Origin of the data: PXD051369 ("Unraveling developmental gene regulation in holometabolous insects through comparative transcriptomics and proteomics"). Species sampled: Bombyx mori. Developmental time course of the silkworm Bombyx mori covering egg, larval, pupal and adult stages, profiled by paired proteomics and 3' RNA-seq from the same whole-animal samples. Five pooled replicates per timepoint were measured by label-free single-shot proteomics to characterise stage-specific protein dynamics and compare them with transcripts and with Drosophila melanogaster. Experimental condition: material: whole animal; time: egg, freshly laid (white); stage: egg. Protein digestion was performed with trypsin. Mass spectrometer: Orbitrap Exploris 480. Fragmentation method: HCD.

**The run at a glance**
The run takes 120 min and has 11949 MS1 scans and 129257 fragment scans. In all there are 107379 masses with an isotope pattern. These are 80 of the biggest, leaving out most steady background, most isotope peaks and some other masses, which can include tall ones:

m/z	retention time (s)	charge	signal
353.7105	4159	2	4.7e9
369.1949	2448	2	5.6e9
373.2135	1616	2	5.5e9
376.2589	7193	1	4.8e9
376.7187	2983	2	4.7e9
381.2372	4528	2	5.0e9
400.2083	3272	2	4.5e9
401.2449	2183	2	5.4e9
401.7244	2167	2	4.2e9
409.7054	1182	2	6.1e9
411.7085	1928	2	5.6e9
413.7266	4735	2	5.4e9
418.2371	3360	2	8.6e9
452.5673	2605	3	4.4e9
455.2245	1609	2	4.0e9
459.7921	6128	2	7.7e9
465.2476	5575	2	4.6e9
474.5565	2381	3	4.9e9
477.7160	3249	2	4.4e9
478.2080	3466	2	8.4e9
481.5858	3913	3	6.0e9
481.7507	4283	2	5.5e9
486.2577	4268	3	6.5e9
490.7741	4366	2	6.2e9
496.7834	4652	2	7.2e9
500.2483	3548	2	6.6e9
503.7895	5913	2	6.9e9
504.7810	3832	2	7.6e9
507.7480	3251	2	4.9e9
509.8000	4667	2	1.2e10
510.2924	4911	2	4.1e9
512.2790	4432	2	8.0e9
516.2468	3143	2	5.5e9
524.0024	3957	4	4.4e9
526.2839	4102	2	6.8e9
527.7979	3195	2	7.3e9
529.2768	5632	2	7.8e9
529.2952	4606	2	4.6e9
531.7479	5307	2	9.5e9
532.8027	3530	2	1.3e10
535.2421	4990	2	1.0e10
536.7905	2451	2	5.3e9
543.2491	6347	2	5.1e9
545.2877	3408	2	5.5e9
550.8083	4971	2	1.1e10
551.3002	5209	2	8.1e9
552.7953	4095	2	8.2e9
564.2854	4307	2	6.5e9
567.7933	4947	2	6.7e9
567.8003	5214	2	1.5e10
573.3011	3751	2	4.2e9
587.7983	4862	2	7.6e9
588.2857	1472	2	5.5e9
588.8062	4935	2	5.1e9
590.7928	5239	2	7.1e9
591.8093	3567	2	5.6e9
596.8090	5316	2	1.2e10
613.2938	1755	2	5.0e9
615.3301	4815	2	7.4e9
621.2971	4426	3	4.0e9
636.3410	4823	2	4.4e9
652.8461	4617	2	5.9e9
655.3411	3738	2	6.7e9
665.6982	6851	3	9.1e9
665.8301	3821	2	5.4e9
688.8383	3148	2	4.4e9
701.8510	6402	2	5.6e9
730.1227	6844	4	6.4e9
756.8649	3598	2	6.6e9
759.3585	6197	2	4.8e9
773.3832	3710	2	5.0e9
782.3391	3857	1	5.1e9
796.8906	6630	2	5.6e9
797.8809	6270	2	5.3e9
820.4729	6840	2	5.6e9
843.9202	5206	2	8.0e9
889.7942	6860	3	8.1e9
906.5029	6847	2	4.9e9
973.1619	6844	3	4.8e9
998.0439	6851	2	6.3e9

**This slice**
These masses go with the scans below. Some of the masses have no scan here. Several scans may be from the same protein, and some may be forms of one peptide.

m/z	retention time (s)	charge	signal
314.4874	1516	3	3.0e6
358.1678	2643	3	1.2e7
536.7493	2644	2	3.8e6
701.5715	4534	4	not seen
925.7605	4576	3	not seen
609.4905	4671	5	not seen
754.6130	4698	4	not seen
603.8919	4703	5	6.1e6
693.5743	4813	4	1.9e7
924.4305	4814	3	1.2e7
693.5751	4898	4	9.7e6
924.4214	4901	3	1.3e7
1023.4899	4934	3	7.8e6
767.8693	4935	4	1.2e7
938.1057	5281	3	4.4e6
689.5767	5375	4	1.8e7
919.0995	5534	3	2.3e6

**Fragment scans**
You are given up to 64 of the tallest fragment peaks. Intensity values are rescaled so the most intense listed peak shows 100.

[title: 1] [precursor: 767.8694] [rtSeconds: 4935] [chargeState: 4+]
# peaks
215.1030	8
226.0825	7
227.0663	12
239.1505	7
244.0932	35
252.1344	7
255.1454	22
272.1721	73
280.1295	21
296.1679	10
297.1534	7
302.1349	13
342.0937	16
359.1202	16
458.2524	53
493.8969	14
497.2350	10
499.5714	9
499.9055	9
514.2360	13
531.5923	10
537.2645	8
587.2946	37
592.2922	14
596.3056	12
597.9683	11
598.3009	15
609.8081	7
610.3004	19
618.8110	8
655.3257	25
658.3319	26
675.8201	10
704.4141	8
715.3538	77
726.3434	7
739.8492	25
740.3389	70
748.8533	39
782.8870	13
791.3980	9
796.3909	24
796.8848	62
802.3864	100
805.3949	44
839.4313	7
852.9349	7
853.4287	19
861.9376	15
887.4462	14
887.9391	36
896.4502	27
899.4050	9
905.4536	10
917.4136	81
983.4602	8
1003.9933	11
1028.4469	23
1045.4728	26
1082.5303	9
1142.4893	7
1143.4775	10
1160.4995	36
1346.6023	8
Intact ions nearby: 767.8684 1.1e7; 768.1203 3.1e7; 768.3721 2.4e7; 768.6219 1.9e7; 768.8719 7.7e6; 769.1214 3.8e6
Call: QK(+57.02)AEVYSHVHMELISVDQDSGAEWPR
Chance of being right: 0.60
Lower-ranked matches: QKAE(+57.02)VYSHVHMELISVDQDSGAEWPR, 0.05
From: Vitellogenin (VG, Q27309), if the peptide is right
Assignments, assuming the first:
int(VD) 215.10
int(DQ) 244.09
y2-NH3 255.15
y2 272.17
b2-NH3 297.15
int(SVD) 302.13
int(DQD) 359.12
y3 458.25
b4-NH3 497.24
b12+++ 499.57
b12+++ 13C 499.91
y9-H2O++ 514.24
b13+++ 537.26
y4 587.29
b5-NH3 596.31
b10-H2O++ 609.81
b10-NH3++ 610.30
b10++ 618.81
y5 658.33
b11-NH3++ 675.82
y6 715.35
b12-H2O++ 739.85
b12-NH3++ 740.34
b12++ 748.85
b13-H2O++ 796.39
b13-NH3++ 796.88
y7 802.39
b13++ 805.39
b14-H2O++ 852.93
b14-NH3++ 853.43
b14++ 861.94
b15-H2O++ 896.45
y8-H2O 899.41
b15++ 905.45
y8 917.41
b8-NH3 983.46
b17-NH3++ 1003.99
y9-NH3 1028.45
y9 1045.47
b9-NH3 1082.53
y10-H2O 1142.49
y10-NH3 1143.48
y10 1160.50
y12 1346.60

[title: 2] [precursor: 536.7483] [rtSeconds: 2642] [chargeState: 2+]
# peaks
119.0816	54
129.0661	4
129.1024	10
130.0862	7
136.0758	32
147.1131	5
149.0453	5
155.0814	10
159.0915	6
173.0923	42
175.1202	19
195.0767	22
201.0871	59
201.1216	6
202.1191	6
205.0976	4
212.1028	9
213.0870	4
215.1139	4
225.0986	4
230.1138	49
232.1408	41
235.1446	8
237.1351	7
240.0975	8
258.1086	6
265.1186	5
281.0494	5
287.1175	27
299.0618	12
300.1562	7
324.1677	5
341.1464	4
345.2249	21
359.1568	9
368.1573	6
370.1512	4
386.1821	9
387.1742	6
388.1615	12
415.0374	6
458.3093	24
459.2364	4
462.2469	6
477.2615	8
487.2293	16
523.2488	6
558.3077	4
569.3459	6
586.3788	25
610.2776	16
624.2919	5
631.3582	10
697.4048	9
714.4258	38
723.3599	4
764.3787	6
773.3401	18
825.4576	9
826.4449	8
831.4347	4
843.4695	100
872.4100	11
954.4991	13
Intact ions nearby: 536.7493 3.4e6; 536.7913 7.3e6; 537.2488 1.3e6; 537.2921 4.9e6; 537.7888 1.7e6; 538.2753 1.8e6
Call: AEVYSHVHM
Chance of being right: 0.99
From: Vitellogenin (VG, Q27309)
Assignments:
immonium Y 136.08
a2 173.09
b2 201.09
y2 287.12
b3 300.16
int(SHV) 324.17
int(YSH-H2O) 370.15
y3 386.18
y6++ 387.17
int(YSH) 388.16
int(VYSH) 487.23
y4 523.25
y5 610.28
y6 773.34
y7 872.41

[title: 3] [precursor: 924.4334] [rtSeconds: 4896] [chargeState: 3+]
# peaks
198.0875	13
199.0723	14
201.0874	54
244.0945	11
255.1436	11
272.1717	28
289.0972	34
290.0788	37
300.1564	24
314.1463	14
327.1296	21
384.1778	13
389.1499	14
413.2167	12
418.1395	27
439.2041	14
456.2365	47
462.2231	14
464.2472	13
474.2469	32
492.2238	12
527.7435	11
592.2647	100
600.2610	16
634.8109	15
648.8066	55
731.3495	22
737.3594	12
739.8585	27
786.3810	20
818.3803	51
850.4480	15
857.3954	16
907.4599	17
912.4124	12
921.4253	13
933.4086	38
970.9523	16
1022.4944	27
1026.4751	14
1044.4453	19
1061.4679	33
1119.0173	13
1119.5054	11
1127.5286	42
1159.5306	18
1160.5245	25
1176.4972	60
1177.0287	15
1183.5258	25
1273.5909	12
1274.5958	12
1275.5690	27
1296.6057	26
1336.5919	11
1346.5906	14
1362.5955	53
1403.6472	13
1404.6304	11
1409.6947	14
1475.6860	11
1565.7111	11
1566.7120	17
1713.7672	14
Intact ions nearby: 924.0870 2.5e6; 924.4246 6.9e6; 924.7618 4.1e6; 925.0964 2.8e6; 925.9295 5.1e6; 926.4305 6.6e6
Call: AEVYSHVHMELISVDQDSGAEW(+15.99)PR
Chance of being right: 0.90
From: Vitellogenin (VG, Q27309)
Assignments:
b2 201.09
int(DQ) 244.09
y2-NH3 255.14
y2 272.17
b3 300.16
y3-H2O 456.24
b8++ 462.22
y3 474.25
b9++ 527.74
b10++ 592.26
b11++ 648.81
y6 731.35
b13-H2O++ 739.86
b7 786.38
y7 818.38
y8 933.41
y9-NH3 1044.45
y9 1061.47
y10 1176.50
b10 1183.53
y11 1275.57
b11 1296.61
y12 1362.60
b12 1409.69
y13 1475.69

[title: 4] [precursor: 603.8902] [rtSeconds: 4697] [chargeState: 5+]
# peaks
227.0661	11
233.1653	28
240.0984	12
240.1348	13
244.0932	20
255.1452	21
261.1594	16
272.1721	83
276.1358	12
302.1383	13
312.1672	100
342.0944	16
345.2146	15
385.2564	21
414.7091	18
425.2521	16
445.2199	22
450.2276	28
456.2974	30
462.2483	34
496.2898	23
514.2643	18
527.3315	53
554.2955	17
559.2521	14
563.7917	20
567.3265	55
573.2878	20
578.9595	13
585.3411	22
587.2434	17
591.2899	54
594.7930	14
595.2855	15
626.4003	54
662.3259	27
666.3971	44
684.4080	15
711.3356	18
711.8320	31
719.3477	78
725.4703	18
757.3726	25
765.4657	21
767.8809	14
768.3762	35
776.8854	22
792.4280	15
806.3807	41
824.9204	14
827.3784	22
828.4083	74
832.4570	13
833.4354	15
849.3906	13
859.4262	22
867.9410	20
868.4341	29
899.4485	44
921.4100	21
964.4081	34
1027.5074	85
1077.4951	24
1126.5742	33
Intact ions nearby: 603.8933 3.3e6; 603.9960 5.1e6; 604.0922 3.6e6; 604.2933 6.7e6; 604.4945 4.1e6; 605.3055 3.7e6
Call: QKAEVYSHVHMELISVDQDSGAEW(+3.99)PR
Chance of being right: 0.40
From: Vitellogenin (VG, Q27309), if the peptide is right
Assignments:
b2-NH3 240.13
y2-NH3 255.15
y2 272.17
y3-NH3 445.22
y3 462.25
y4 591.29
y5 662.33
b12-H2O++ 711.34
b12-NH3++ 711.83
y6 719.35
b13-H2O++ 767.88
b13-NH3++ 768.38
b13++ 776.89
y7 806.38
b14-NH3++ 824.92
b14++ 833.44
b15-H2O++ 867.94
b15-NH3++ 868.43
y8 921.41

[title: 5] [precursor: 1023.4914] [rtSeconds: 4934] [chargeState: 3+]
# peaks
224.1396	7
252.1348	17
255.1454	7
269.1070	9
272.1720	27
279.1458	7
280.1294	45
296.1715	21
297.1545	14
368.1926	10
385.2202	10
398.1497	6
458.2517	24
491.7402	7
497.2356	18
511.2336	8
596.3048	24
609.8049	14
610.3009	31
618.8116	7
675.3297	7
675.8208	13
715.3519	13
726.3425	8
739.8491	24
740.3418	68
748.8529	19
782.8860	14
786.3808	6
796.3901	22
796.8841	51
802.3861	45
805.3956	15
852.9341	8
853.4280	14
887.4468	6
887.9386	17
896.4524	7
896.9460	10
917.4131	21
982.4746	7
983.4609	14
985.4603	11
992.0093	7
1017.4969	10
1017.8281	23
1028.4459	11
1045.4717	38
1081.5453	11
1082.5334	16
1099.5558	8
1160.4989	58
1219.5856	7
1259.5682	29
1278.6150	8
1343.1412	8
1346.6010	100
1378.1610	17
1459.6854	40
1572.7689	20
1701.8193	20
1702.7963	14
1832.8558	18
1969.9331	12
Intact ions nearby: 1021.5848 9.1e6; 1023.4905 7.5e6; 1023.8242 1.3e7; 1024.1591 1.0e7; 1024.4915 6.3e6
Call: QK(+57.02)AEVYSHVHMELISVDQDSGAEWPR
Chance of being right: 0.70
From: Vitellogenin (VG, Q27309), if the peptide is right
Assignments:
y2-NH3 255.15
int(HM) 269.11
y2 272.17
b2-H2O 296.17
b2-NH3 297.15
b3-NH3 368.19
b3 385.22
int(HME) 398.15
y3 458.25
b8-H2O++ 491.74
b4-NH3 497.24
int(HMEL) 511.23
b5-NH3 596.30
b10-H2O++ 609.80
b10-NH3++ 610.30
b10++ 618.81
b11-H2O++ 675.33
b11-NH3++ 675.82
y6 715.35
b12-H2O++ 739.85
b12-NH3++ 740.34
b12++ 748.85
b13-H2O++ 796.39
b13-NH3++ 796.88
y7 802.39
b13++ 805.40
b14-H2O++ 852.93
b14-NH3++ 853.43
b15-H2O++ 896.45
b15-NH3++ 896.95
y8 917.41
b8-H2O 982.47
b8-NH3 983.46
y17++ 985.46
p-H2O+++ 1017.50
p-H2O+++ 13C 1017.83
y9-NH3 1028.45
y9 1045.47
b9-H2O 1081.55
b9-NH3 1082.53
b9 1099.56
y10 1160.50
b10-NH3 1219.59
y11 1259.57
y12 1346.60
y13 1459.69
y14 1572.77
y15 1701.82
y16 1832.86

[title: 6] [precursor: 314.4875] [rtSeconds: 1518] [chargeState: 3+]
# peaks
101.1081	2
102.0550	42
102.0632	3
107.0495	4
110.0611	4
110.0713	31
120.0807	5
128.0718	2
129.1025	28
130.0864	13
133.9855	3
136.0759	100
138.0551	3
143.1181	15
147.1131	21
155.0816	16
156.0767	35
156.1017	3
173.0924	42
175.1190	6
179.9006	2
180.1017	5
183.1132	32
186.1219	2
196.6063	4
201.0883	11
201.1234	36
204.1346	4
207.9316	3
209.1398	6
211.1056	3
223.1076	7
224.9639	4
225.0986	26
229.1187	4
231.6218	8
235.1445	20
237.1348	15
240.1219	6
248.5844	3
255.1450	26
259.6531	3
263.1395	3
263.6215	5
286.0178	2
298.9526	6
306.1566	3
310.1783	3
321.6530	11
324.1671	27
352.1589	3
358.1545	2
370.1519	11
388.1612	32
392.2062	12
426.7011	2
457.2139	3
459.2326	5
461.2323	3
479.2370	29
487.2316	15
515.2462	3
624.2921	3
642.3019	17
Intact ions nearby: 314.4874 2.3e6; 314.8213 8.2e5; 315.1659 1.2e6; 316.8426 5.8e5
Compared with scan 2, the neutral mass is about 131.04 Da lighter. Recurring here: scan 2's b2. Moved by the same mass: that scan's y2 to 156.08 (y1 here), y3 to 255.15 (y2 here), y4 to 392.21 (y3 here), y5 to 479.24 (y4 here), y6 to 642.30 (y5 here).
Call: AEVYSHVH
Chance of being right: 0.99
From: Vitellogenin (VG, Q27309)
Assignments:
immonium E 102.06
immonium H 110.07
immonium Y 136.08
y1 156.08
a2 173.09
y3++ 196.61
b2 201.09
int(EV-CO) 201.12
int(SH) 225.10
int(EV) 229.12
int(VY-CO) 235.14
y2-H2O 237.13
y4++ 240.12
y2 255.15
int(VY) 263.14
int(SHV-H2O) 306.16
y5++ 321.65
int(SHV) 324.17
int(YSH-H2O) 370.15
int(YSH) 388.16
y3 392.21
y7-H2O++ 426.70
y4-H2O 461.23
y4 479.24
int(VYSH) 487.23
y5-H2O 624.29
y5 642.30

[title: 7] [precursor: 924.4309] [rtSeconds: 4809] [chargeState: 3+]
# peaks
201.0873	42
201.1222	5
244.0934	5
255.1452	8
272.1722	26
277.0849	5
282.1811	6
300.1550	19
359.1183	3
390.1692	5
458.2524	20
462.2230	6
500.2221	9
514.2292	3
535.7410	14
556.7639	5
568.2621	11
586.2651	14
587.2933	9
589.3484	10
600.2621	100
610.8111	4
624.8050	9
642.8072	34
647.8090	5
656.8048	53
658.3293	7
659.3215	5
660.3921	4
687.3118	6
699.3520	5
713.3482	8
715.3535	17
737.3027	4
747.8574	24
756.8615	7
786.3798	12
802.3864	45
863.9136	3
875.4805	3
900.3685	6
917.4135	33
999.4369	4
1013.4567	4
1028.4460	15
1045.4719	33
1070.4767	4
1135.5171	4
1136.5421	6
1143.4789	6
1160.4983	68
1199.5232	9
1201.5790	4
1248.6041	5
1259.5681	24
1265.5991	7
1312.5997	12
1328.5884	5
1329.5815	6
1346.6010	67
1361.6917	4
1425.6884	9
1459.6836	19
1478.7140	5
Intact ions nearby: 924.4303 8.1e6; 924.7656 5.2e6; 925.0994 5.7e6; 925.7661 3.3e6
The same precursor as scan 3. A modification may sit on another residue here, which would move the fragments between the two sites. Recurring here: scan 3's b2, b3, b7, b8++ and y2.
Call: AEVYSHVHM(+15.99)ELISVDQDSGAEWPR
Chance of being right: 0.99
From: Vitellogenin (VG, Q27309)
Assignments:
b2 201.09
int(DQ) 244.09
y2-NH3 255.15
y2 272.17
int(M(+15.99)E) 277.08
b3 300.16
int(DQD) 359.12
int(M(+15.99)EL) 390.17
y3 458.25
b8++ 462.22
y9-H2O++ 514.23
b9++ 535.74
y4 587.29
b10++ 600.26
b11++ 656.80
y5 658.33
b6 687.31
b12++ 713.35
y6 715.35
b13-H2O++ 747.86
b13++ 756.86
b7 786.38
y7 802.39
b15++ 863.91
y8 917.41
y9-NH3 1028.45
y9 1045.47
b9 1070.48
b10-CH4SO 1135.52
y10-NH3 1143.48
y10 1160.50
b10 1199.52
b11-CH4SO 1248.60
y11 1259.57
b11 1312.60
y12-H2O 1328.59
y12-NH3 1329.58
y12 1346.60
b12-CH4SO 1361.69
b12 1425.69
y13 1459.68
Probable co-eluting peptide: ISVAGGVENM(+15.99)SQAPFAVR (2+), giving b2 201.12, y5 589.35, y8 875.48, y11 1265.60, y14 1478.71

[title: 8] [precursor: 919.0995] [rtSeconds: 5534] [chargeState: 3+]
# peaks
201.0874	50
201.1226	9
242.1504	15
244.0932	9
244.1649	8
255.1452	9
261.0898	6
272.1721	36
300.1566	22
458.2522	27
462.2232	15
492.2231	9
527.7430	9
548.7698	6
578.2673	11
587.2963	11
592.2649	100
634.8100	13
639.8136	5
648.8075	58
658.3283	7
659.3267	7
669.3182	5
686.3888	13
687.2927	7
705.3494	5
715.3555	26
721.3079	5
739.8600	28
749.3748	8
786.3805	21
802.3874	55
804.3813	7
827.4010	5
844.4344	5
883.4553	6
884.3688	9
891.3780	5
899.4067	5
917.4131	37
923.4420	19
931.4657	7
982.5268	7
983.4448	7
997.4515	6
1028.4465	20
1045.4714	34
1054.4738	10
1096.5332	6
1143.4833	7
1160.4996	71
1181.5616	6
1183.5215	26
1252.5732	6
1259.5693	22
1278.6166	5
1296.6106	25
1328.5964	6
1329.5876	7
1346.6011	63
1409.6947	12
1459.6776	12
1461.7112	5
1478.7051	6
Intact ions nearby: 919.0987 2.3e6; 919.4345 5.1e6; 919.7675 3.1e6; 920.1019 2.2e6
Relative to scan 7, the neutral mass is about 15.99 Da lighter. Recurring here: scan 7's y6, y7, y8, y9, y10, y11, y12 and y13. Moved by the same mass, divided by the ion's charge: that scan's b9 to 1054.47, b9++ to 527.74, b10 to 1183.52, b10++ to 592.26, b11 to 1296.61.
Call: AEVYSHVHMELISVDQDSGAEWPR
Chance of being right: 0.99
From: Vitellogenin (VG, Q27309)
Assignments:
b2 201.09
int(IS) 201.12
int(DQ) 244.09
y2-NH3 255.15
int(ME) 261.09
y2 272.17
b3 300.16
y3 458.25
b8++ 462.22
b9++ 527.74
y4 587.30
b10++ 592.26
b11++ 648.81
y5 658.33
b12++ 705.35
y6 715.36
b13-H2O++ 739.86
b7 786.38
y7 802.39
y8-H2O 899.41
y8 917.41
b8 923.44
y9-NH3 1028.45
y9 1045.47
b9 1054.47
y10-NH3 1143.48
y10 1160.50
b10 1183.52
y11 1259.57
b11 1296.61
y12-H2O 1328.60
y12 1346.60
b12 1409.69
y13 1459.68
b13-H2O 1478.71

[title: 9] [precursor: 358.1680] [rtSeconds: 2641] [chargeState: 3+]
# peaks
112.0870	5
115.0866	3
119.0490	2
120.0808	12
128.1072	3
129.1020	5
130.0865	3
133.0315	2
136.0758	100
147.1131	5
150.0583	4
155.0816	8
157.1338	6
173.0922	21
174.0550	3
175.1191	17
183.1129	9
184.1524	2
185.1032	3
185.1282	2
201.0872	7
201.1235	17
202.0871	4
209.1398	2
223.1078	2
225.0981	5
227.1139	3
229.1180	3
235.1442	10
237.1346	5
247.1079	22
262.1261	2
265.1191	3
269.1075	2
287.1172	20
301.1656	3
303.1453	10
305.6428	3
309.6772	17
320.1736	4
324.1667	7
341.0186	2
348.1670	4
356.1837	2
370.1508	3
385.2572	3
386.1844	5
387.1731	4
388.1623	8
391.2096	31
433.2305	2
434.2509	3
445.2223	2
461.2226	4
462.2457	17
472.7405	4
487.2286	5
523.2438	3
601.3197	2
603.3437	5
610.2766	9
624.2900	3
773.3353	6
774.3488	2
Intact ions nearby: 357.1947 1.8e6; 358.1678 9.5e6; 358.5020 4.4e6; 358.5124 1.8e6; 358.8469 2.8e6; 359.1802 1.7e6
The same neutral mass as scan 2, in a different charge state and at about the same time. Shared peaks include scan 2's b2, y2, y3, y4, y5, y6 and y6++.
Call: AEVYSHVHM
Chance of being right: 0.99
From: Vitellogenin (VG, Q27309)
Assignments:
immonium Y 136.08
y1 150.06
a2 173.09
b2 201.09
y4++ 262.13
y2-H2O 269.11
y2 287.12
y5++ 305.64
int(SHV) 324.17
int(YSH-H2O) 370.15
y3 386.18
y6++ 387.17
int(YSH) 388.16
int(SHVH) 461.22
int(VYSH) 487.23
y4 523.24
y5 610.28
y6 773.34

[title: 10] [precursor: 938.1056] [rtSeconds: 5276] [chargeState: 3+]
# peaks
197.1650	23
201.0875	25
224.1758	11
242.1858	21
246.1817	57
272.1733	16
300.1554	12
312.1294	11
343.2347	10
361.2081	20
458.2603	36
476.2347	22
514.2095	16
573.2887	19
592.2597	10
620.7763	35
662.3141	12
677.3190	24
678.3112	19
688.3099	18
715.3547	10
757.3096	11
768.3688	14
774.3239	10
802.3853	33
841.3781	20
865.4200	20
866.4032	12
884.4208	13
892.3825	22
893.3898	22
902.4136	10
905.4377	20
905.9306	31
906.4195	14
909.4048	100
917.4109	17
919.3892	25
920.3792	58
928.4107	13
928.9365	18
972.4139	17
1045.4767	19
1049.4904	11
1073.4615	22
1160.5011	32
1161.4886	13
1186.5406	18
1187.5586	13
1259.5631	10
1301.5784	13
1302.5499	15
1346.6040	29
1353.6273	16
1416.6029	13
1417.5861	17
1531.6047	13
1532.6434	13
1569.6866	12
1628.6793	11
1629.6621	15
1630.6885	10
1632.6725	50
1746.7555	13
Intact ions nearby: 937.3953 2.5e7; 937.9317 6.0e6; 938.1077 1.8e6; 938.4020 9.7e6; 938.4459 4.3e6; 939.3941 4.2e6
Call: AEVYSHVH(+57.02)MELISVDQDSGAEWPR
Chance of being right: 0.30
Lower-ranked matches: AEVYSH(+57.02)VHMELISVDQDSGAEWPR, 0.20; AEVYSHVHM(+57.02)ELISVDQDSGAEWPR, 0.15; AEVYSHVHME(+57.02)LISVDQDSGAEWPR, 0.05
From: Vitellogenin (VG, Q27309), if the peptide is right
Assignments, assuming the first:
b2 201.09
y2 272.17
b3 300.16
b10++ 620.78
b11++ 677.32
y6 715.35
b7-H2O 768.37
y7 802.39
b15++ 884.42
y8 917.41
y9 1045.48
b18++ 1049.49
y10 1160.50
y11 1259.56
y12 1346.60
b11 1353.63

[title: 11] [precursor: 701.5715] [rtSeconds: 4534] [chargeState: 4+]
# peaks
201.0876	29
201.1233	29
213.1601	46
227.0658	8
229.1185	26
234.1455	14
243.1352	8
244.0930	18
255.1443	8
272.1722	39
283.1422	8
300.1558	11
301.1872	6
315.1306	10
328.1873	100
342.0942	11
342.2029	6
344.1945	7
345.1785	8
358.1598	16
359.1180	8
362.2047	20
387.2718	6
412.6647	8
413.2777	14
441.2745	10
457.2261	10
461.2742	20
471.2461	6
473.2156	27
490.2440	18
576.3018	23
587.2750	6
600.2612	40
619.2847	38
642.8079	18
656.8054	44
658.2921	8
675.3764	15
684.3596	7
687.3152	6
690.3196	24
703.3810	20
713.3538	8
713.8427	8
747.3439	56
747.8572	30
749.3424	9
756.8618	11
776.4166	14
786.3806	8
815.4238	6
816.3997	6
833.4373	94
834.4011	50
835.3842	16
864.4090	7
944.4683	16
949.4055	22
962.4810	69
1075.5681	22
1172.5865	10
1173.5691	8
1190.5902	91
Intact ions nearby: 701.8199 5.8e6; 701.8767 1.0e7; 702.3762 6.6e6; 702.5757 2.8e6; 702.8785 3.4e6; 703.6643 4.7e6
Against scan 3, this peptide measures about 31.98 Da heavier. Recurring here: that scan's b2, b3, b7 and y2.
Call: AEVYSHVHM(+15.99)ELISVDQDSGAEW(+31.99)PR
Chance of being right: 0.75
Lower-ranked matches: AEVYSHVH(+15.99)MELISVDQDSGAEW(+31.99)PR, 0.10
From: Vitellogenin (VG, Q27309)
Assignments, assuming the first:
b2 201.09
y2-NH3 255.14
y2 272.17
b3 300.16
int(DQD) 359.12
int(LISV) 413.28
y3-NH3 473.22
y3 490.24
b10++ 600.26
y4 619.28
b11++ 656.81
b6 687.32
y5 690.32
b12++ 713.35
y6 747.34
b13-H2O++ 747.86
b13++ 756.86
b7 786.38
y21+++ 835.38
y8 949.41

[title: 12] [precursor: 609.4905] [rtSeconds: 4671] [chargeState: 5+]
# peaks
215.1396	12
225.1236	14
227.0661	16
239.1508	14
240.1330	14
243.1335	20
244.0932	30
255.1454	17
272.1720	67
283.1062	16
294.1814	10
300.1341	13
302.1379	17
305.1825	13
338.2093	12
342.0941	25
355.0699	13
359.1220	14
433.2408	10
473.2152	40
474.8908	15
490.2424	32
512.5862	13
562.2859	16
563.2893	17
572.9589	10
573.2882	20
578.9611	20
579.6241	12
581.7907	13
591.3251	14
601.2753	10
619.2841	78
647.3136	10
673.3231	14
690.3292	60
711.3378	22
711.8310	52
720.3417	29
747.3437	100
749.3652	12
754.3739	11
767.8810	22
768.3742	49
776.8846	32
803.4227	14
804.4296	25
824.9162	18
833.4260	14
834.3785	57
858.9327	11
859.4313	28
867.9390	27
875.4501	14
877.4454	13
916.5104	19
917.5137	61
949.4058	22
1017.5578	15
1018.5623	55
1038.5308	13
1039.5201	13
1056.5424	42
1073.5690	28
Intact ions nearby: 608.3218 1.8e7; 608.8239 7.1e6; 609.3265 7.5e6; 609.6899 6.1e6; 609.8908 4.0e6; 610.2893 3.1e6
Call: QKAEVYSHVHMELISVDQDSGAEW(+31.99)PR
Chance of being right: 0.40
From: Vitellogenin (VG, Q27309), if the peptide is right
Assignments:
int(EL-CO) 215.14
int(EL-H2O) 225.12
b2-H2O 239.15
b2-NH3 240.13
int(EL) 243.13
int(DQ) 244.09
y2-NH3 255.15
y2 272.17
int(SVD) 302.14
int(DQD) 359.12
y3-NH3 473.22
y3 490.24
b10-NH3++ 581.79
y4-H2O 601.28
y4 619.28
b11-NH3++ 647.31
y5 690.33
b12-H2O++ 711.34
b12-NH3++ 711.83
b12++ 720.34
y6 747.34
b13-H2O++ 767.88
b13-NH3++ 768.37
b13++ 776.88
b14-NH3++ 824.92
b14++ 833.43
y7 834.38
b15-H2O++ 867.94
y8 949.41

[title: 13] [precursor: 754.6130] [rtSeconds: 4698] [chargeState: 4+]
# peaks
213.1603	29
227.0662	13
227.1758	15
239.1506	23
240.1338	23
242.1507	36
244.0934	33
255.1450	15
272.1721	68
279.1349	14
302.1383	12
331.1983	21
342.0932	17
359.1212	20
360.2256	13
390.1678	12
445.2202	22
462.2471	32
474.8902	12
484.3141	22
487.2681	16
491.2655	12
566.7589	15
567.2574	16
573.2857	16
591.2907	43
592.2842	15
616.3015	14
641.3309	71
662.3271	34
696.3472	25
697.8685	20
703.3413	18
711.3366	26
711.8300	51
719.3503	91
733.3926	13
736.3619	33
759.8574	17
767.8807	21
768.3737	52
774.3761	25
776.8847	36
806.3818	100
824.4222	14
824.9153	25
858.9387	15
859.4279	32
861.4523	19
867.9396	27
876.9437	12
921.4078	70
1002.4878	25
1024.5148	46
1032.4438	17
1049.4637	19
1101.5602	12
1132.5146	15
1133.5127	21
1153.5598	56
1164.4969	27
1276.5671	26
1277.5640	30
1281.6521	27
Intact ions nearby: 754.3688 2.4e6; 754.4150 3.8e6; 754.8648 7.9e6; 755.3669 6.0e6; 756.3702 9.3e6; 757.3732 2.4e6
Call: QKAEVYSHVHMELISVDQDSGAEW(+3.99)PR
Chance of being right: 0.40
From: Vitellogenin (VG, Q27309), if the peptide is right
Assignments:
int(LI) 227.18
b2-H2O 239.15
b2-NH3 240.13
int(DQ) 244.09
y2-NH3 255.15
y2 272.17
int(SVD) 302.14
int(DQD) 359.12
y3-NH3 445.22
y3 462.25
y4 591.29
y5 662.33
b12-H2O++ 711.34
b12-NH3++ 711.83
y6 719.35
b13-H2O++ 767.88
b13-NH3++ 768.37
b13++ 776.88
y7 806.38
b14-H2O++ 824.42
b14-NH3++ 824.92
b15-H2O++ 867.94
b15++ 876.94
y8 921.41
b9-H2O 1024.51
y9-NH3 1032.44
y9 1049.46
y10 1164.50

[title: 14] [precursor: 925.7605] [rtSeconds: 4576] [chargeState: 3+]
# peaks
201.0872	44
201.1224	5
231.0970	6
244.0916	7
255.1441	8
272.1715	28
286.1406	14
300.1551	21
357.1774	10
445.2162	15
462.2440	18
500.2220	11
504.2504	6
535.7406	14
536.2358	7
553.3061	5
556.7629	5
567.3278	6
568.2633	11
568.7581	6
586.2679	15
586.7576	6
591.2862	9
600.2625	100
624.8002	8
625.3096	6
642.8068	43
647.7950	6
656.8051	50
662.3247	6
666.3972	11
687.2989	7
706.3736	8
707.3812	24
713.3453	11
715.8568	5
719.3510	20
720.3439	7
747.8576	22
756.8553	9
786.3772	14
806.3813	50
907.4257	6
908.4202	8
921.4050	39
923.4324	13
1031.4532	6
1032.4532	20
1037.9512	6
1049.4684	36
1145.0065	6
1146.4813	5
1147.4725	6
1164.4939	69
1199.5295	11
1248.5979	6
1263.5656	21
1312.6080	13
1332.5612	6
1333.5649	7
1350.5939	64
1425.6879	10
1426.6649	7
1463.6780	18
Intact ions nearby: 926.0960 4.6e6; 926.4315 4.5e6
Against scan 3, the neutral mass is about 3.98 Da heavier. Recurring here: scan 3's b2, b3, b7 and y2.
Call: AEVYSHVHM(+15.99)ELISVDQDSGAEW(+3.99)PR
Chance of being right: 0.90
From: Vitellogenin (VG, Q27309)
Assignments:
b2 201.09
int(IS) 201.12
int(DQ) 244.09
y2-NH3 255.14
y2 272.17
b3 300.16
b4-H2O 445.22
y3 462.24
b9++ 535.74
y4 591.29
b10++ 600.26
b11-H2O++ 647.80
b11++ 656.81
y5 662.32
b12++ 713.35
y6 719.35
b13-H2O++ 747.86
b13++ 756.86
b7 786.38
y7 806.38
y8 921.41
b8 923.43
y9-H2O 1031.45
y9-NH3 1032.45
y9 1049.47
y10-H2O 1146.48
y10-NH3 1147.47
y10 1164.49
b10 1199.53
b11-CH4SO 1248.60
y11 1263.57
b11 1312.61
y12-NH3 1333.56
y12 1350.59
b12 1425.69
y13 1463.68

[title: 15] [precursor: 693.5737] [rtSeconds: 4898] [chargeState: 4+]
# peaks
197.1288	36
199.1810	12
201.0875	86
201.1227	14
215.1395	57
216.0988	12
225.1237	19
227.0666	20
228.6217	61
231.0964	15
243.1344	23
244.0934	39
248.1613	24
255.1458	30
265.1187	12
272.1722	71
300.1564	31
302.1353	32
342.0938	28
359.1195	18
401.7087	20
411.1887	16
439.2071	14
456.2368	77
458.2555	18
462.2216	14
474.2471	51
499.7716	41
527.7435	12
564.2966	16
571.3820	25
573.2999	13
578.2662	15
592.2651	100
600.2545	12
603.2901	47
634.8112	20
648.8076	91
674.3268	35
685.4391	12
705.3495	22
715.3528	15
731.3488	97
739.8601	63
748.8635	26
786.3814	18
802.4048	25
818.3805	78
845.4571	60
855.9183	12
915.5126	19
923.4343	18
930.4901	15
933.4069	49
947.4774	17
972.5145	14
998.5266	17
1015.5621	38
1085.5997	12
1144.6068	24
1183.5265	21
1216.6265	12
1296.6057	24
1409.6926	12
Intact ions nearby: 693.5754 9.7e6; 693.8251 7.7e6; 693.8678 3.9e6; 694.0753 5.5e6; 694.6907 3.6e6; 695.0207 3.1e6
The same neutral mass as scan 7, in a different charge state. A modification may sit on another residue here, which would move the fragments between the two sites. Recurring here: scan 7's b2, b3, b7, b8++ and y2.
Call: AEVYSHVHMELISVDQDSGAEW(+15.99)PR
Chance of being right: 0.99
From: Vitellogenin (VG, Q27309)
Assignments:
b2 201.09
int(IS) 201.12
int(EL-CO) 215.14
int(SGA) 216.10
int(EL-H2O) 225.12
int(EL) 243.13
int(DQ) 244.09
y2-NH3 255.15
y2 272.17
b3 300.16
int(SVD) 302.14
int(DQD) 359.12
y3-H2O 456.24
b8++ 462.22
y3 474.25
b9++ 527.74
b10++ 592.27
y4 603.29
b11++ 648.81
y5 674.33
b12++ 705.35
y6 731.35
b13-H2O++ 739.86
b13++ 748.86
b7 786.38
y7 818.38
b15++ 855.92
b8 923.43
y8 933.41
b10 1183.53
b11 1296.61
b12 1409.69

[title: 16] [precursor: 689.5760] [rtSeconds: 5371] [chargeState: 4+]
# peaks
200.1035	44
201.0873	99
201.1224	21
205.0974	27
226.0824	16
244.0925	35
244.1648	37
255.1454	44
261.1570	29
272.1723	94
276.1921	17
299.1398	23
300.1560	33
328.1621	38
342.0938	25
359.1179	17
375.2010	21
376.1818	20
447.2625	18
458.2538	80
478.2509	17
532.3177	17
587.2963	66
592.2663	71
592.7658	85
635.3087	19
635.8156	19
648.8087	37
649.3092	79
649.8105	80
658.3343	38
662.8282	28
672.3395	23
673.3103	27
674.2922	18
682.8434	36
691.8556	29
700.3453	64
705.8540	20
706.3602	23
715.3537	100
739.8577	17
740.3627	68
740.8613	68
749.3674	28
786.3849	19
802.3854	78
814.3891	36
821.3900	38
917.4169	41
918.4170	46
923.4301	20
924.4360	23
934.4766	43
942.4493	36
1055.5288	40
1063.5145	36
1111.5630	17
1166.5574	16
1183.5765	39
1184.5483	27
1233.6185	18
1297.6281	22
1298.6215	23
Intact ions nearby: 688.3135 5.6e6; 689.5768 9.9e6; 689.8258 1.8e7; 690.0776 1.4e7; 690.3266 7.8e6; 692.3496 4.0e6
The same neutral mass as scan 8, at another charge, but 3 min earlier. Shared peaks include that scan's b11++, y2, y3, y4, y5, y6, y7 and y8.
Call: AEVYSHVHMELISVDQDSGAEWPR
Chance of being right: 0.99
From: Vitellogenin (VG, Q27309)
Assignments:
b2 201.09
y2-NH3 255.15
y2 272.17
b3 300.16
y3 458.25
y4 587.30
b10++ 592.27
b10++ 13C 592.77
b11++ 648.81
y5 658.33
y6 715.35
b13-H2O++ 739.86
b7 786.38
y7 802.39
y8 917.42
y8 13C 918.42
b8 923.43
b8 13C 924.44

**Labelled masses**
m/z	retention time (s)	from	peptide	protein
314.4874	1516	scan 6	AEVYSHVH	VG
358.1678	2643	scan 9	AEVYSHVHM	VG
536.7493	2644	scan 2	AEVYSHVHM	VG
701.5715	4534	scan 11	AEVYSHVHM(+15.99)ELISVDQDSGAEW(+31.99)PR (site uncertain)	VG
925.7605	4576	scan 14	AEVYSHVHM(+15.99)ELISVDQDSGAEW(+3.99)PR	VG
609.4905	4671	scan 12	QKAEVYSHVHMELISVDQDSGAEW(+31.99)PR (only a guess)	VG, if the peptide is right
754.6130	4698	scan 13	QKAEVYSHVHMELISVDQDSGAEW(+3.99)PR (only a guess)	VG, if the peptide is right
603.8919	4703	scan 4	QKAEVYSHVHMELISVDQDSGAEW(+3.99)PR (only a guess)	VG, if the peptide is right
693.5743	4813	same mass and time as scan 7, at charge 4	AEVYSHVHM(+15.99)ELISVDQDSGAEWPR	VG
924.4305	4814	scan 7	AEVYSHVHM(+15.99)ELISVDQDSGAEWPR	VG
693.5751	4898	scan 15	AEVYSHVHMELISVDQDSGAEW(+15.99)PR	VG
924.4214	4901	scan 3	AEVYSHVHMELISVDQDSGAEW(+15.99)PR	VG
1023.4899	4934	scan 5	QK(+57.02)AEVYSHVHMELISVDQDSGAEWPR (uncertain)	VG, if the peptide is right
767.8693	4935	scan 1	QK(+57.02)AEVYSHVHMELISVDQDSGAEWPR (uncertain)	VG, if the peptide is right
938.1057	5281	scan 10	AEVYSHVH(+57.02)MELISVDQDSGAEWPR (only a guess)	VG, if the peptide is right
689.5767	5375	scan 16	AEVYSHVHMELISVDQDSGAEWPR	VG
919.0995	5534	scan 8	AEVYSHVHMELISVDQDSGAEWPR	VG

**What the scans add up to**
- Scans 2, 3, 6, 7, 8, 9, 11, 14, 15 and 16: 3 peptides of Vitellogenin (VG, Q27309). These scans cover residues 288-311 of its 1782 residues. Scans 1, 4, 5, 10, 12 and 13 may belong here too.